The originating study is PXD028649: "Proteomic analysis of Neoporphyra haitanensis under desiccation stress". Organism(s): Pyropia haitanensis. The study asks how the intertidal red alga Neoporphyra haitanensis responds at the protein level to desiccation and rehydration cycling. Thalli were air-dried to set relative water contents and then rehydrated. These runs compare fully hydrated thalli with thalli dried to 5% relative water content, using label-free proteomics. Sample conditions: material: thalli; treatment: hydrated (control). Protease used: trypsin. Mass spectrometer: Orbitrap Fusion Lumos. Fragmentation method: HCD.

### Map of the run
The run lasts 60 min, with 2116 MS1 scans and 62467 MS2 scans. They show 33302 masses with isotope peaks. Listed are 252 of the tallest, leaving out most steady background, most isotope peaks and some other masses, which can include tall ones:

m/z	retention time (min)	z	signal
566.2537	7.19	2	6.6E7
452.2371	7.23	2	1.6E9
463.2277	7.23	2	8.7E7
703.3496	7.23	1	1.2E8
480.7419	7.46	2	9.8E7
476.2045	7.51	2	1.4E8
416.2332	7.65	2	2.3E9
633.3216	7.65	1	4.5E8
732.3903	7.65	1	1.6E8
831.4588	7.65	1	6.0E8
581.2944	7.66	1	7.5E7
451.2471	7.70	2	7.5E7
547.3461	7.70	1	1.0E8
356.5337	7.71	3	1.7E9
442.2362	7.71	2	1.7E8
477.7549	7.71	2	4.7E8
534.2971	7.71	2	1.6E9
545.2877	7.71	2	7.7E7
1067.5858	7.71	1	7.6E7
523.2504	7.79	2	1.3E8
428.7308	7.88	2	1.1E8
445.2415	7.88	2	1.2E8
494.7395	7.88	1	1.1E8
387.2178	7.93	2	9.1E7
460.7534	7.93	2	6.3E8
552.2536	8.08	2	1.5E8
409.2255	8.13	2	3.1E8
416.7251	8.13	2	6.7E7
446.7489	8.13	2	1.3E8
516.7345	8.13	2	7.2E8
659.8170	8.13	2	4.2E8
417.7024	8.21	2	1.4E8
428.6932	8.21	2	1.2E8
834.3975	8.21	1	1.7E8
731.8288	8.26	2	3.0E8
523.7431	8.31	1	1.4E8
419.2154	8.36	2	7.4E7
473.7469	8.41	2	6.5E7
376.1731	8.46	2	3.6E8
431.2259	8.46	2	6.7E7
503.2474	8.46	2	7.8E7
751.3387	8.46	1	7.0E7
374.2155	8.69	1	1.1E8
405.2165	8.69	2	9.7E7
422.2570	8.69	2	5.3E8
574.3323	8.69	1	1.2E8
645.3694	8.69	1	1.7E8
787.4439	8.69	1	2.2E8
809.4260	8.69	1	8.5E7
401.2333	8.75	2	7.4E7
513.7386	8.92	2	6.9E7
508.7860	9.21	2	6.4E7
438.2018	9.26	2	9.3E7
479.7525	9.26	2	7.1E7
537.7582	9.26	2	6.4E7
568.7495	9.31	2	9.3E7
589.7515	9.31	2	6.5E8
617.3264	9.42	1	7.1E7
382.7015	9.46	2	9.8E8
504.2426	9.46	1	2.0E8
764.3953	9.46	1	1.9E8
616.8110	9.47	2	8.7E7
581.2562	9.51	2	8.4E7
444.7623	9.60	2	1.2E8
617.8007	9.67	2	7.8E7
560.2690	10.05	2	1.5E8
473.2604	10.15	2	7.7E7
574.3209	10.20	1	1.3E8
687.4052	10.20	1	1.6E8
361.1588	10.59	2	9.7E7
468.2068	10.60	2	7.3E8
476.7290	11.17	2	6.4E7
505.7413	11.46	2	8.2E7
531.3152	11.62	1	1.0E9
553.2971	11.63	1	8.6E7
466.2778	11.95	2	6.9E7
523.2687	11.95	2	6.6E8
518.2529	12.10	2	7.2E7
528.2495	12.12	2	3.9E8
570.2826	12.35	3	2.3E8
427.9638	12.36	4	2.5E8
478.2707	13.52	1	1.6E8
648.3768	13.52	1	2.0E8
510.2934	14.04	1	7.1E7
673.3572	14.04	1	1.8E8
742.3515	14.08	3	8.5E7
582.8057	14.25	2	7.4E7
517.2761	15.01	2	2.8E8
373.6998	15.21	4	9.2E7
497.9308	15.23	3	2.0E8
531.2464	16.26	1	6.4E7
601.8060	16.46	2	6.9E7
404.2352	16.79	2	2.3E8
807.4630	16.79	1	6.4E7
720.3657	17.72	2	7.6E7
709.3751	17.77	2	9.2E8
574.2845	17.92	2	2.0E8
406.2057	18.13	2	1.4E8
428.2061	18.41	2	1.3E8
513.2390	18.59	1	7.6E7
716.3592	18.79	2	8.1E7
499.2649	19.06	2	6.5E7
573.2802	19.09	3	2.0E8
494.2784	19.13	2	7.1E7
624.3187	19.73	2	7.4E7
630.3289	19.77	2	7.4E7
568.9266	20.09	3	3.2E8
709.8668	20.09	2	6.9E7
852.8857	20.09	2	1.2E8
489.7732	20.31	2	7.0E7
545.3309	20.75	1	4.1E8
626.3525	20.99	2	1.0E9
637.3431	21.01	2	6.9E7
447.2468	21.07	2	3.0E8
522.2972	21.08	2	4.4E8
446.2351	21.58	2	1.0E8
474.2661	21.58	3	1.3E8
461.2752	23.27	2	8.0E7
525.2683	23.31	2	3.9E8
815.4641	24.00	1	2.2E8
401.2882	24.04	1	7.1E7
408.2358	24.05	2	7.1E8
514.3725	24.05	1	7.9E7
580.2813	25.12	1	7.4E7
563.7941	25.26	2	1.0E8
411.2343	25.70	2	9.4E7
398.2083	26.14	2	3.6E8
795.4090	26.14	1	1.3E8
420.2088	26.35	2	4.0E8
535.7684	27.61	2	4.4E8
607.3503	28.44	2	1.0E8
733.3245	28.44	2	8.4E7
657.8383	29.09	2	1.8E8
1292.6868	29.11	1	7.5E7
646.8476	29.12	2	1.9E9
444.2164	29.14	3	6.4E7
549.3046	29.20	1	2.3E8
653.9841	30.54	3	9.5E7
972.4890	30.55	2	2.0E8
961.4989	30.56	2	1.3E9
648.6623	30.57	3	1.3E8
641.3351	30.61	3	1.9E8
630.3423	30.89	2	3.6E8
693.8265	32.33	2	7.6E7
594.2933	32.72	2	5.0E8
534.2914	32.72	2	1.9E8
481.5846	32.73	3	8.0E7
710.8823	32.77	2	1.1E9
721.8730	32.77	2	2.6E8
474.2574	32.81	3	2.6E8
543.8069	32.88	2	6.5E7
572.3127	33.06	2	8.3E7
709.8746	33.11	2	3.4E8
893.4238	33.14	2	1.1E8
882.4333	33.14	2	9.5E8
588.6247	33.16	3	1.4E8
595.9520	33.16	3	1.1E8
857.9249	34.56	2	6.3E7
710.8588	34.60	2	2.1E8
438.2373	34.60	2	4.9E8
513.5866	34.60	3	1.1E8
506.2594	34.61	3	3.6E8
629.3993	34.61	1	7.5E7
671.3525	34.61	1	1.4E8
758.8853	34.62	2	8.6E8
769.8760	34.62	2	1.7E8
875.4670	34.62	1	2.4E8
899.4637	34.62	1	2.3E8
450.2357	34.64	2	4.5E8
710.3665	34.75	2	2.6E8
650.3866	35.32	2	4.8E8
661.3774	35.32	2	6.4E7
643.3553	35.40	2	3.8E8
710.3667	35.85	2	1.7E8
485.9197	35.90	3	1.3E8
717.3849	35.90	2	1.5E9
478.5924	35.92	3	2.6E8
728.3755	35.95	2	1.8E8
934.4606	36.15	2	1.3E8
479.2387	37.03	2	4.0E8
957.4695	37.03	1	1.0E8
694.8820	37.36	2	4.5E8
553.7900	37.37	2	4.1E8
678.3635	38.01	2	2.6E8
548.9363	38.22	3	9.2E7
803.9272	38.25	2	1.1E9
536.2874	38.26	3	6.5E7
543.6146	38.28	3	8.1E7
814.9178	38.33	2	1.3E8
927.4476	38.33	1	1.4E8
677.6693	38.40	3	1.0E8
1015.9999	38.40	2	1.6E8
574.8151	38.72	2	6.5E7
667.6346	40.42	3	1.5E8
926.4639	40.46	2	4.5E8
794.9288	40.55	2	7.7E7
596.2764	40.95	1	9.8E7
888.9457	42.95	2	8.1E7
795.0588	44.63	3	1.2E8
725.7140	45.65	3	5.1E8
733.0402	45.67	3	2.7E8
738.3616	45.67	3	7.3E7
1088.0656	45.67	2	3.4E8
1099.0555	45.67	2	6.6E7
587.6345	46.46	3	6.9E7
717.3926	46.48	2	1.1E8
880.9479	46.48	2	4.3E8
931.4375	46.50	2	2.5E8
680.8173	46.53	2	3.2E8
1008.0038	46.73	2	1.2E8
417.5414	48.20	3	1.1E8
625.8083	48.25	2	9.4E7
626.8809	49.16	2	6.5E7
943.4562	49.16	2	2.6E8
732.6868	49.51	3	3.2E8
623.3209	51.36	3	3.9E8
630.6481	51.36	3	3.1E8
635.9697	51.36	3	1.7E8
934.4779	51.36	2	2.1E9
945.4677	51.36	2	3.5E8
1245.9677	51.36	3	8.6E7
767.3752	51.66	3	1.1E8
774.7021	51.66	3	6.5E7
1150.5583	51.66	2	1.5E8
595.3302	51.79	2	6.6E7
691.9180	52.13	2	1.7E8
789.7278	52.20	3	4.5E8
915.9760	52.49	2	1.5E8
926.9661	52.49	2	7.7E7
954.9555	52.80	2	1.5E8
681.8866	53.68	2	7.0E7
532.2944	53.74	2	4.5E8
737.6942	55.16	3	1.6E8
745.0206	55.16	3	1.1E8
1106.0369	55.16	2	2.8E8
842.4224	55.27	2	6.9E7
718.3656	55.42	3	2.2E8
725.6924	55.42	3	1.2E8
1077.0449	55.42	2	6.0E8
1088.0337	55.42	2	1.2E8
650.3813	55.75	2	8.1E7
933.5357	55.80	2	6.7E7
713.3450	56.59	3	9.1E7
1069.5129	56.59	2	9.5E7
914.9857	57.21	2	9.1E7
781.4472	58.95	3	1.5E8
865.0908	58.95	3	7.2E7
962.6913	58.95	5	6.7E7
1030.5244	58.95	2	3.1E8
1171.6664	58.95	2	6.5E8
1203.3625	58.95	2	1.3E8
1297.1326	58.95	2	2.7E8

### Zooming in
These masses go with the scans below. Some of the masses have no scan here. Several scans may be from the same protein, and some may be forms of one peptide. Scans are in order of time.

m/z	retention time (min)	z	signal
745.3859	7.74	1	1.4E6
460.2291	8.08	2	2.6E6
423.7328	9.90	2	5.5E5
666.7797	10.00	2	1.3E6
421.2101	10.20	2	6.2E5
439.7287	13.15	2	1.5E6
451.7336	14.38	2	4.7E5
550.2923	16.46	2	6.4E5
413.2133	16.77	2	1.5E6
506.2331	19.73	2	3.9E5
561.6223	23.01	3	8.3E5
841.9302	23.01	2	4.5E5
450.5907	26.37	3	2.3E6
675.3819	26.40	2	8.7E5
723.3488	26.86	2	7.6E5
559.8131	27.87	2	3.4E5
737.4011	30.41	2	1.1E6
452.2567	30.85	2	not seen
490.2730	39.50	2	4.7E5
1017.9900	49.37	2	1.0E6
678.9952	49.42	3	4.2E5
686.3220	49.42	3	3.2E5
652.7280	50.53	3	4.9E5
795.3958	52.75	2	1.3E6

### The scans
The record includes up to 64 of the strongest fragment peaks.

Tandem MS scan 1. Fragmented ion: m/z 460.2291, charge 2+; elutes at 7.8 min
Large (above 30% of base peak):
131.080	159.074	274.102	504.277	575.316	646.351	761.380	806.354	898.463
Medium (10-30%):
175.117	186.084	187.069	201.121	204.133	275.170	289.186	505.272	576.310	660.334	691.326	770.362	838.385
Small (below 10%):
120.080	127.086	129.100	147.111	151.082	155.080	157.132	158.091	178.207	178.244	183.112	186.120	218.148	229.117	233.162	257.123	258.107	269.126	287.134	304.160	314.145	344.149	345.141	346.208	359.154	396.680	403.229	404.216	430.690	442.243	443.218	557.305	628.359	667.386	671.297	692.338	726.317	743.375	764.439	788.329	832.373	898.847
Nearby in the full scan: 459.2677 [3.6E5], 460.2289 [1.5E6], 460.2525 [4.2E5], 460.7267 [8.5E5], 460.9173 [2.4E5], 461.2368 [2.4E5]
Leading candidate: SADAATVER (prob. 0.99)
From: Uncharacterized protein (I4F81_000752, A0ACC3BJI2, Pyropia yezoensis)
Interpreted peaks:
y7 761.380
a2 131.080
y5 575.316
b2 159.074
y6 646.351
y4 504.277
b3 274.102
y1 175.117
internal TV 201.121
internal AD 187.069
internal VE 229.117
y3 403.229
internal ADA 258.107
b4 345.141
y7-H2O 743.375
internal TV-H2O 183.112
y2-NH3 287.134
y2 304.160
y5-H2O 557.305
y1-NH3 158.091
internal DAAT 359.154

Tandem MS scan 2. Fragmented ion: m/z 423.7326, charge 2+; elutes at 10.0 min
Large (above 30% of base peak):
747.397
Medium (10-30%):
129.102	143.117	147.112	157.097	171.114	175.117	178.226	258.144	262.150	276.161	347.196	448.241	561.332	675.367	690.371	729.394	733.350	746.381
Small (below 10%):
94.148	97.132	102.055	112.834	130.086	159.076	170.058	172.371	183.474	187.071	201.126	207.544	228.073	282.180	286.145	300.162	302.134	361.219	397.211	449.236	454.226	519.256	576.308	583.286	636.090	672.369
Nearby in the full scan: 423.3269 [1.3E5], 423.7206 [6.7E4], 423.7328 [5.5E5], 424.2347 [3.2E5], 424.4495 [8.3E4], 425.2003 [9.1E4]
Leading candidate: VGQ[Deamidated]LTAEK (prob. 0.99)
From: Uncharacterized protein (I4F81_000752, A0ACC3BJI2, Pyropia yezoensis)
Interpreted peaks:
y7 747.397
y4 448.241
y5 561.332
b2 157.097
y3 347.196
a2 129.102
y6 690.371
y1 147.112
a3 258.144
y7-H2O 729.394
y2 276.161
b3 286.145
y1-NH3 130.086
internal GQ[Deamidated] 187.071
E immonium 102.055
y6-H2O 672.369

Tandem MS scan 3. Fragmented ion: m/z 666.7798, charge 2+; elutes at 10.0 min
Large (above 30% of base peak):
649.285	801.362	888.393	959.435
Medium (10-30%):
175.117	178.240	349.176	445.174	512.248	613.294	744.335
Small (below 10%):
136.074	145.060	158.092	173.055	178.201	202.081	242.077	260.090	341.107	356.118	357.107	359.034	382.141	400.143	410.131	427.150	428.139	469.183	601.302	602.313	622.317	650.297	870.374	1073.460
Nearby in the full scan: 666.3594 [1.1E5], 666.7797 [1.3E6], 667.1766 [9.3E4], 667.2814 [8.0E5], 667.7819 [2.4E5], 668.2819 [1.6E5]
Leading candidate: DGSNASGMTYSSR (prob. 0.99)
From: fructose-bisphosphatase (K7WMY0, Pyropia haitanensis)
Interpreted peaks:
y8 888.393
y7 801.362
y9 959.435
y5 613.294
y4 512.248
y6 744.335
y3 349.176
y1 175.117
b5 445.174
y10 1073.460
b3-H2O 242.077
b2 173.055
y8-H2O 870.374
b3 260.090
y1-NH3 158.092
b4-H2O 356.118
b5-NH3 428.139
b4-NH3 357.107
a2 145.060
b5-H2O 427.150
internal SN 202.081
Y immonium 136.074

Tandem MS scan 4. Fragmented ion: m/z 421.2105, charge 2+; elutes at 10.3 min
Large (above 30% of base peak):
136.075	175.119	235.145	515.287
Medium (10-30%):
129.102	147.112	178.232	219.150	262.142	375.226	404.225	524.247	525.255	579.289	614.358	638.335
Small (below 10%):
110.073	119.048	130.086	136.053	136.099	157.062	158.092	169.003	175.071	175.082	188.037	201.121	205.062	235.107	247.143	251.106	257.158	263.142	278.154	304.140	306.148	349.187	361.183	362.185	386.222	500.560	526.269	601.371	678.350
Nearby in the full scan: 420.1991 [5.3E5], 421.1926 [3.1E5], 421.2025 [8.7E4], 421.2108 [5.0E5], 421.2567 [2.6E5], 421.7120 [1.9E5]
Leading candidate: YVGM[Oxidation]IDK (prob. 0.98)
From: Uncharacterized protein (I4F81_009579, A0ACC3CAV0, Pyropia yezoensis)
Interpreted peaks:
Y immonium 136.075
a2 235.145
y5-CH4SO 515.287
y5 579.289
y1 147.112
y2 262.142
y6-CH4SO 614.358
y3 375.226
y1-H2O 129.102
y6 678.350
y1-NH3 130.086
b2 263.142

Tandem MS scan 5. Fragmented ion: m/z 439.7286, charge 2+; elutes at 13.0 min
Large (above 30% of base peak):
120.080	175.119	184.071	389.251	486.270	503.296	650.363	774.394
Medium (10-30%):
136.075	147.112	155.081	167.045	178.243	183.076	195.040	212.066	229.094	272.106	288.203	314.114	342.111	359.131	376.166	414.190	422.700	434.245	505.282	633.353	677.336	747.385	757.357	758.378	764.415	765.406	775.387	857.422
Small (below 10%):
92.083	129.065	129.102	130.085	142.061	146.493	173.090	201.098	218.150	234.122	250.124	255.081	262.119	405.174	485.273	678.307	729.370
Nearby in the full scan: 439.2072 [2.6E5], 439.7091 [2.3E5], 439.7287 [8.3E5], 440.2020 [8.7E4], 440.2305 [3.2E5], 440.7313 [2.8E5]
Leading candidate: NNFNTIR (prob. 0.99)
From: Uncharacterized protein (I4F81_009579, A0ACC3CAV0, Pyropia yezoensis)
Interpreted peaks:
y4 503.296
y5 650.363
y1 175.119
y3 389.251
F immonium 120.080
y4-NH3 486.270
b2-NH3 212.066
b2 229.094
y2 288.203
y6 764.415
y6-NH3 747.385
b3-NH3 359.131
b3 376.166
internal NF-CO 234.122
a2 201.098
internal NF 262.119

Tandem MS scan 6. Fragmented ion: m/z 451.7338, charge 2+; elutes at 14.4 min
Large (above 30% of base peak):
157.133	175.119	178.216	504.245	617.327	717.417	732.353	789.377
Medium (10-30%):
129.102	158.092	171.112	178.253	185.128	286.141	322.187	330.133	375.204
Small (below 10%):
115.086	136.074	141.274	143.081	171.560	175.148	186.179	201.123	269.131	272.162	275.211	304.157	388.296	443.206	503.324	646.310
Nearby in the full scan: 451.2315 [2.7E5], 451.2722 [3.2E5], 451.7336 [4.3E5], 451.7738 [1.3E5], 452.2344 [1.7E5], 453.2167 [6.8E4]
Leading candidate: LGDLEAER (prob. 0.99)
From: Uncharacterized protein (I4F81_000752, A0ACC3BJI2, Pyropia yezoensis)
Interpreted peaks:
y7 789.377
y5 617.327
y6 732.353
y4 504.245
y1 175.119
b3 286.141
internal EAE 330.133
y3 375.204
b2 171.112
y1-NH3 158.092
y2 304.157

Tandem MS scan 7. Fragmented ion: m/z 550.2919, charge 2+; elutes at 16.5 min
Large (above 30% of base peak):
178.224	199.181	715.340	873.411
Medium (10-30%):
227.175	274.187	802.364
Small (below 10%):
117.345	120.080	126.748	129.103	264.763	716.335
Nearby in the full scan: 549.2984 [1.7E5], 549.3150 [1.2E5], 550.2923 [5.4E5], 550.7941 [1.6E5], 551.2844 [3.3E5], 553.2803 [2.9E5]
Leading candidate: LLASPNDDVR (prob. 0.90)
From: Uncharacterized protein (I4F81_012023, A0ACC3CI54, Pyropia yezoensis)
Interpreted peaks:
y8 873.411
a2 199.181
y6 715.340
b2 227.175
y7 802.364
y2 274.187

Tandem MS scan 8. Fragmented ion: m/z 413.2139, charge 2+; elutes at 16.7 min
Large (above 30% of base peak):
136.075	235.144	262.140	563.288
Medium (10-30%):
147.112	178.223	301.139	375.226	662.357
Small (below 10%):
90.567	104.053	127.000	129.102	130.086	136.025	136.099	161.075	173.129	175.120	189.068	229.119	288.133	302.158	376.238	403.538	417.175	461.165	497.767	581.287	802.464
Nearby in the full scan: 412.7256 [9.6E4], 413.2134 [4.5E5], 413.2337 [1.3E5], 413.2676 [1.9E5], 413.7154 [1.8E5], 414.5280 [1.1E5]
Compared with scan 4, the neutral mass is about 15.99 Da lighter. Shared peaks include scan 4's y1, y2 and y3. Moved by the same mass: that scan's y5 to 563.288, y6 to 662.357.
Leading candidate: YVGMIDK (prob. 0.98)
From: Uncharacterized protein (I4F81_009579, A0ACC3CAV0, Pyropia yezoensis)
Interpreted peaks:
Y immonium 136.075
a2 235.144
y5 563.288
y2 262.140
y3 375.226
y1 147.112
y6 662.357
internal GM 189.068
y1-H2O 129.102
y1-NH3 130.086
internal GM-CO 161.075
internal ID 229.119
M immonium 104.053

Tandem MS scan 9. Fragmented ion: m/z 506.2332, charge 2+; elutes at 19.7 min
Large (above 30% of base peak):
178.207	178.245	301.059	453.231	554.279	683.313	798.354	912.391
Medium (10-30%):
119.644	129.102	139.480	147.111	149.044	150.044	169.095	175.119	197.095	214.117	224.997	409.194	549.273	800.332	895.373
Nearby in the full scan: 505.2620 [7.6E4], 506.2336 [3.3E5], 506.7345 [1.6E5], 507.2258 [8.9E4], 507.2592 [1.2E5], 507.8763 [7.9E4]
Leading candidate: VNDETFMR (prob. 0.99)
From: Uncharacterized protein (I4F81_010497, A0ACC3CD36, Pyropia yezoensis)
Interpreted peaks:
y6 798.354
y7 912.391
y4 554.279
y5 683.313
y3 453.231
y7-NH3 895.373
y1 175.119
b2-NH3 197.095
b2 214.117

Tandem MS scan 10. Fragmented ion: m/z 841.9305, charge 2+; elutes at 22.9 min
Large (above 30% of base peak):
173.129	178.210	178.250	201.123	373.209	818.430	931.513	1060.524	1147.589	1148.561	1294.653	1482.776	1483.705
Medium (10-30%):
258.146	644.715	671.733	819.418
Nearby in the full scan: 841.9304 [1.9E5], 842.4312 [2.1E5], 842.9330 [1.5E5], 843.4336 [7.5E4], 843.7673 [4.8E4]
Leading candidate: TVSTFSEITTDKPEK (prob. 0.90)
From: Large ribosomal subunit protein uL2c (rpl2, Q1XDH7, Pyropia yezoensis)
Interpreted peaks:
a2 173.129
y10 1147.589
y7 818.430
b2 201.123
y8 931.513
y11 1294.653
y3 373.209
y2-H2O 258.146

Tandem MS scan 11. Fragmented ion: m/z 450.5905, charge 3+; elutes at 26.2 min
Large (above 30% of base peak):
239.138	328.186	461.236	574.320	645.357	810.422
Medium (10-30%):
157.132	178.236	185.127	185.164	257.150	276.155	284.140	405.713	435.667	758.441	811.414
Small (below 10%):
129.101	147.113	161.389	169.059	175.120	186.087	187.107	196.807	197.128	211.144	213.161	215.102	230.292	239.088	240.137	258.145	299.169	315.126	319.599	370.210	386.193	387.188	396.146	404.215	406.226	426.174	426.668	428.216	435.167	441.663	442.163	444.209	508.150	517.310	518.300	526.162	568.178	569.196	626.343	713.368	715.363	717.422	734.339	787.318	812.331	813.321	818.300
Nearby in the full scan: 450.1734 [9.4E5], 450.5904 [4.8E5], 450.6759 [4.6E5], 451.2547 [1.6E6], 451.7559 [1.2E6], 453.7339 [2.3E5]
Leading candidate: VLDVIPSSVHQR (prob. 0.90)
From: fructose-bisphosphatase (K7WMY0, Pyropia haitanensis)
Interpreted peaks:
y7 810.422
b3 328.186
a2 185.164
y7²⁺ 405.713
y6 713.368
y1 175.120
y5 626.343
b2 213.161

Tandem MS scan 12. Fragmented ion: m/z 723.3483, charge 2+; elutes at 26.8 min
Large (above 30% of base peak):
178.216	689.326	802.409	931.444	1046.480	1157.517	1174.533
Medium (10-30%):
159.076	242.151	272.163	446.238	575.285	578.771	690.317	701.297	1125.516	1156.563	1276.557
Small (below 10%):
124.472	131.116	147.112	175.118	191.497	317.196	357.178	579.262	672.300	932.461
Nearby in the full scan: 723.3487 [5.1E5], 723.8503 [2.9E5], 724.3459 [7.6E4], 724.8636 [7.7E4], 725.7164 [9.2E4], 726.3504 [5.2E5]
Leading candidate: no confident match

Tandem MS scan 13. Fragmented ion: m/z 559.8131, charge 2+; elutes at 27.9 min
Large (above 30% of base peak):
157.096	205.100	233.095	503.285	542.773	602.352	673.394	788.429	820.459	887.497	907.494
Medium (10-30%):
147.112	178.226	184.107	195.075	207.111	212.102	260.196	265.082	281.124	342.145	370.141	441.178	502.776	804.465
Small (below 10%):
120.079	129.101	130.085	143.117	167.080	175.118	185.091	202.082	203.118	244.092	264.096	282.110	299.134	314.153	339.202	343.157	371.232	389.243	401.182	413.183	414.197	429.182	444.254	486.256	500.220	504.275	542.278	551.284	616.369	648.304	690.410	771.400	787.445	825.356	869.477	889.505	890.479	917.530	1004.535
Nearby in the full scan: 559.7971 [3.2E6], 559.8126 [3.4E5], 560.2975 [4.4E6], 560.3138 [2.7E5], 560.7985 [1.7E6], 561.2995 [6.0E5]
Leading candidate: NSLNTSLTLR (prob. 0.45)
From: Large ribosomal subunit protein bL19c (rpl19, M9PQQ4, Pyropia haitanensis), if the peptide is right
Interpreted peaks:
y6-NH3 673.394
y7 804.465
y8 917.530
y3 389.243
y1 175.118
y3-H2O 371.232
y6 690.410
b2 202.082
y7-NH3 787.445

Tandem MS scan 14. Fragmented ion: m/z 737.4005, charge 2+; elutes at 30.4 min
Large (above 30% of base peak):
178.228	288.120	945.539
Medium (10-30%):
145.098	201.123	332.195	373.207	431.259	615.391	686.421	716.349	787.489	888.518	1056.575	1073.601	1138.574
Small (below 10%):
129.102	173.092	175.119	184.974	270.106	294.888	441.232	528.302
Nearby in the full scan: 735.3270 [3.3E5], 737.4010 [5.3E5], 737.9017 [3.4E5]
Leading candidate: TADLQGTTAALVGQK (prob. 0.99)
From: Uncharacterized protein (I4F81_000752, A0ACC3BJI2, Pyropia yezoensis)
Interpreted peaks:
b3 288.120
y10 945.539
y11-NH3 1056.575
y3 332.195
y11 1073.601
y6 615.391
y4 431.259
y9 888.518
a2 145.098
y7 686.421
y11-H2O²⁺ 528.302
b2 173.092
y1-H2O 129.102
b3-H2O 270.106

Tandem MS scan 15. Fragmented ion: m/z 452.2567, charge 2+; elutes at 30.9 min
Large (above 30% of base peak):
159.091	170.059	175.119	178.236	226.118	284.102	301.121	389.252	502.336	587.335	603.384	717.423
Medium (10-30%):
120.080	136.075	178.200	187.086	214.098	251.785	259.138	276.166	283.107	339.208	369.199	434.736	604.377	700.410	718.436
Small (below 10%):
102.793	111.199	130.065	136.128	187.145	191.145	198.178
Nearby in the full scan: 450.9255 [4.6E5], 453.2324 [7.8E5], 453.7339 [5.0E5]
Leading candidate: WNTILTR (prob. 0.99)
From: Uncharacterized protein (I4F81_007180, A0ACC3C4G1, Pyropia yezoensis)
Interpreted peaks:
W immonium 159.091
y6 717.423
y5 603.384
y3 389.252
b2-NH3 284.102
y4 502.336
y1 175.119
y2 276.166
y2-NH3 259.138

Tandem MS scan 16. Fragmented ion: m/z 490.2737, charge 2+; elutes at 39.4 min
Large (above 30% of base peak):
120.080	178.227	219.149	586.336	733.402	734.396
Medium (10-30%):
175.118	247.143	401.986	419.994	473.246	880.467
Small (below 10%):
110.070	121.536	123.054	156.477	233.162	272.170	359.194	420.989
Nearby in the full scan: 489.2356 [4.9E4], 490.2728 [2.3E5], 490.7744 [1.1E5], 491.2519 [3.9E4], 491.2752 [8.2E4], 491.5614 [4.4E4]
Leading candidate: VFFLNSPR (prob. 0.99)
From: Large ribosomal subunit protein bL19c (rpl19, M9PQQ4, Pyropia haitanensis)
Interpreted peaks:
y6 733.402
a2 219.149
y5 586.336
F immonium 120.080
y4 473.246
y7 880.467
b2 247.143
y1 175.118
y2 272.170

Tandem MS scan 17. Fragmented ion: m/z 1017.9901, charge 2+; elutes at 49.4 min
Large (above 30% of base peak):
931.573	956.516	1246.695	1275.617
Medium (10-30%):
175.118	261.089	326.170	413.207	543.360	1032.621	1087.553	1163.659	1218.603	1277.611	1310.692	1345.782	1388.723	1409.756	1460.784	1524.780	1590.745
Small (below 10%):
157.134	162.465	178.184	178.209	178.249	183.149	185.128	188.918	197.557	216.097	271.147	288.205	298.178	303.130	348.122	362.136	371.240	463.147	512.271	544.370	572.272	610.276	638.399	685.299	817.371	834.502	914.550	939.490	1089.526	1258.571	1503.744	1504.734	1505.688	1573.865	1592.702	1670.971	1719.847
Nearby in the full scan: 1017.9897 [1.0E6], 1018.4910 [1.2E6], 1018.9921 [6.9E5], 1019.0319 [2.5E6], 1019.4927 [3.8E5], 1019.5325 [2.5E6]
Leading candidate: ALMESDLGMMPNSDGVVIR (prob. 0.99)
From: Uncharacterized protein (I4F81_009579, A0ACC3CAV0, Pyropia yezoensis)
Interpreted peaks:
y9 956.516
y12 1275.617
y10 1087.553
y5 543.360
y13 1388.723
y11 1218.603
y1 175.118
y15 1590.745
y9-NH3 939.490
y14 1503.744
b2 185.128
internal MES 348.122
internal MESD 463.147
y12-NH3 1258.571
a2 157.134
b8 817.371
y2 288.205

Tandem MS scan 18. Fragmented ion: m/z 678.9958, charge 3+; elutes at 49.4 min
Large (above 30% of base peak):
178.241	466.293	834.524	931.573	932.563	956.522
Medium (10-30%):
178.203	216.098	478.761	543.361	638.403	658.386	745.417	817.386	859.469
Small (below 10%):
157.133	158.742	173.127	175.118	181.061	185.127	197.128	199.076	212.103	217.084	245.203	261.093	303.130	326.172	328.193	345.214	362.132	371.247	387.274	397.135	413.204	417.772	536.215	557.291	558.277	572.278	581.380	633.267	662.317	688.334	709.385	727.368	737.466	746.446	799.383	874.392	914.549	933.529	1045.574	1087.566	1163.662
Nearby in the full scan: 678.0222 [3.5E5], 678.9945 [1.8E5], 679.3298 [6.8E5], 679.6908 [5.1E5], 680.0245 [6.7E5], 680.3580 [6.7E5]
Same neutral mass as scan 17, at another charge and at about the same time. Shared peaks include scan 17's b2, b8, y1, y5, y9 and y10.
Leading candidate: ALMESDLGMMPNSDGVVIR (prob. 0.99)
From: Uncharacterized protein (I4F81_009579, A0ACC3CAV0, Pyropia yezoensis)
Interpreted peaks:
y9 956.522
y8 859.469
y9²⁺ 478.761
y5 543.361
y6 658.386
b8 817.386
y7 745.417
y1 175.118
y10 1087.566
a2 157.133
y3 387.274
b2 185.127
Probably mixed in: SQSPIDVM[Oxidation]MTPPVGPLPVR (3+, m/z 679.69): b2 216.098, b3 303.130, y5 581.380, y7 737.466, y8 834.524, b8 874.392, y9 931.573, y11 1163.662

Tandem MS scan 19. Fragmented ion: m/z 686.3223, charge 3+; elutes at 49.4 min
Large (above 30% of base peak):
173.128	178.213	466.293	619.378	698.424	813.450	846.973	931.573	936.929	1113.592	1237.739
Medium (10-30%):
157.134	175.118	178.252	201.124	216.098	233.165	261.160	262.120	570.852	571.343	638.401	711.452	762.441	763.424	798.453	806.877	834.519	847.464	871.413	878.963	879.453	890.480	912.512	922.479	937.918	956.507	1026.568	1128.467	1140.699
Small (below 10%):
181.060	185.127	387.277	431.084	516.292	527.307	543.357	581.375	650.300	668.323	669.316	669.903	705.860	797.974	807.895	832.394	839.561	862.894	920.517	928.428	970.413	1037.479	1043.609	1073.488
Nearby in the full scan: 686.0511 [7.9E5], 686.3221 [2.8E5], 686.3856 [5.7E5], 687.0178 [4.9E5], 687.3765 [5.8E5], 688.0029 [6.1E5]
Leading candidate: ALMESDLGMMPNSDGVVIR, carrying a sodium ion in place of a proton (+21.982 Da) at an undetermined site (prob. 0.40)
From: Uncharacterized protein (I4F81_009579, A0ACC3CAV0, Pyropia yezoensis), if the peptide is right
Interpreted peaks:
y17²⁺ 936.929
y16²⁺ 871.413
y1 175.118
a2 157.134
y15²⁺ 806.877
y9 956.507
y16-NH3²⁺ 862.894
y3 387.277
b2 185.127
b9 970.413
y5 543.357

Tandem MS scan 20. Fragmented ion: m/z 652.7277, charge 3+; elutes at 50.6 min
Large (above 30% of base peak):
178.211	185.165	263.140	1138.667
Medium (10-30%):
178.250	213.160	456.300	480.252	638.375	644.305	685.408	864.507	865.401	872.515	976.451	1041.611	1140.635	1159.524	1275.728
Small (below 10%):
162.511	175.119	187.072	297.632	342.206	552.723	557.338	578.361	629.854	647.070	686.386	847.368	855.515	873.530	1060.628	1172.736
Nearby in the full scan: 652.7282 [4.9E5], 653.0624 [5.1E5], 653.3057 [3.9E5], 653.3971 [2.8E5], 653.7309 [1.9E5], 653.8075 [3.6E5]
Leading candidate: LVELLLHPSVAVQTPALR (prob. 0.99)
From: Uncharacterized protein (I4F81_012023, A0ACC3CI54, Pyropia yezoensis)
Interpreted peaks:
y11 1138.667
a2 185.165
y16²⁺ 872.515
b2 213.160
y6 685.408
y4 456.300
y12²⁺ 638.375
y10 1041.611
y12 1275.728
y1 175.119
y12-NH3²⁺ 629.854
y8 855.515
y13-NH3²⁺ 686.386
y5 557.338
b3 342.206
b11 1172.736

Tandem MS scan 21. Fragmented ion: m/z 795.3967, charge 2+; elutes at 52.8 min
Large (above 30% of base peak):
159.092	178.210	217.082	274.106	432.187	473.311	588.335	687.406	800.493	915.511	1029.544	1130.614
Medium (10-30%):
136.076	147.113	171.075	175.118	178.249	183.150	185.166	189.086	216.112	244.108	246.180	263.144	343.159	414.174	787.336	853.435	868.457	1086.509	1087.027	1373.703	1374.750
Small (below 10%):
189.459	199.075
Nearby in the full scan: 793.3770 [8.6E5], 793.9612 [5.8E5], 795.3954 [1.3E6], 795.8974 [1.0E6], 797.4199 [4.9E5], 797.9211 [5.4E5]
Leading candidate: TDGWTNDIVDNLVK (prob. 0.99)
From: Uncharacterized protein (I4F81_010497, A0ACC3CD36, Pyropia yezoensis)
Interpreted peaks:
y10 1130.614
y9 1029.544
W immonium 159.092
y6 687.406
y5 588.335
b3 274.106
y8 915.511
y4 473.311
b2 217.082
y7 800.493
internal GW-CO 216.112
internal GW 244.108
y1 147.113
y2 246.180
y12 1373.703
a2 189.086
internal NDI 343.159

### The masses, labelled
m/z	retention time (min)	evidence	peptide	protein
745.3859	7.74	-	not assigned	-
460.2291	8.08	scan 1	SADAATVER	Uncharacterized protein (A0ACC3BJI2)
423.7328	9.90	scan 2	VGQ[Deamidated]LTAEK	Uncharacterized protein (A0ACC3BJI2)
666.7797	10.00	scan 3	DGSNASGMTYSSR	fructose-bisphosphatase (K7WMY0)
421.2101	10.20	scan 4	YVGM[Oxidation]IDK	Uncharacterized protein (A0ACC3CAV0)
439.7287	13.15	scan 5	NNFNTIR	Uncharacterized protein (A0ACC3CAV0)
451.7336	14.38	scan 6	LGDLEAER	Uncharacterized protein (A0ACC3BJI2)
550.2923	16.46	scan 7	LLASPNDDVR	Uncharacterized protein (A0ACC3CI54)
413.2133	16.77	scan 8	YVGMIDK	Uncharacterized protein (A0ACC3CAV0)
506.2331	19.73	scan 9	VNDETFMR	Uncharacterized protein (A0ACC3CD36)
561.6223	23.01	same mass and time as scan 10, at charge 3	TVSTFSEITTDKPEK	rpl2
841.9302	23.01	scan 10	TVSTFSEITTDKPEK	rpl2
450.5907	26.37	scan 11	VLDVIPSSVHQR	fructose-bisphosphatase (K7WMY0)
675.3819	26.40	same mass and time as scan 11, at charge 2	VLDVIPSSVHQR	fructose-bisphosphatase (K7WMY0)
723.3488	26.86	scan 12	not assigned	-
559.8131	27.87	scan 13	NSLNTSLTLR (only a guess)	rpl19, if the peptide is right
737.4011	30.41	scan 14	TADLQGTTAALVGQK	Uncharacterized protein (A0ACC3BJI2)
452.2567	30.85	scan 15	WNTILTR	Uncharacterized protein (A0ACC3C4G1)
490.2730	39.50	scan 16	VFFLNSPR	rpl19
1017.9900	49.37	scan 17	ALMESDLGMMPNSDGVVIR	Uncharacterized protein (A0ACC3CAV0)
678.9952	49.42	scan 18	ALMESDLGMMPNSDGVVIR	Uncharacterized protein (A0ACC3CAV0)
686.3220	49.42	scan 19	ALMESDLGMMPNSDGVVIR + a sodium ion in place of a proton (+21.982 Da) (site open) (only a guess)	Uncharacterized protein (A0ACC3CAV0), if the peptide is right
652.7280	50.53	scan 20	LVELLLHPSVAVQTPALR	Uncharacterized protein (A0ACC3CI54)
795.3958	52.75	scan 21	TDGWTNDIVDNLVK	Uncharacterized protein (A0ACC3CD36)

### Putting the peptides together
- Scans 1, 2, 6 and 14: 4 peptides of Uncharacterized protein (I4F81_000752, A0ACC3BJI2, Pyropia yezoensis). These scans cover residues 186-194, 217-224, 266-280 and 369-376 of its 415 residues.
- Scans 3 and 11: 2 peptides of fructose-bisphosphatase (K7WMY0, Pyropia haitanensis). These scans cover residues 307-319 and 378-389 of its 412 residues.
- Scans 4, 5, 8, 17 and 18: 3 peptides of Uncharacterized protein (I4F81_009579, A0ACC3CAV0, Pyropia yezoensis). These scans cover residues 90-96, 149-167 and 235-241 of its 253 residues. Scan 19 may belong here too.
- Scans 7 and 20: 2 peptides of Uncharacterized protein (I4F81_012023, A0ACC3CI54, Pyropia yezoensis). These scans cover residues 187-196 and 310-327 of its 590 residues.
- Scans 9 and 21: 2 peptides of Uncharacterized protein (I4F81_010497, A0ACC3CD36, Pyropia yezoensis). These scans cover residues 115-122 and 143-156 of its 217 residues.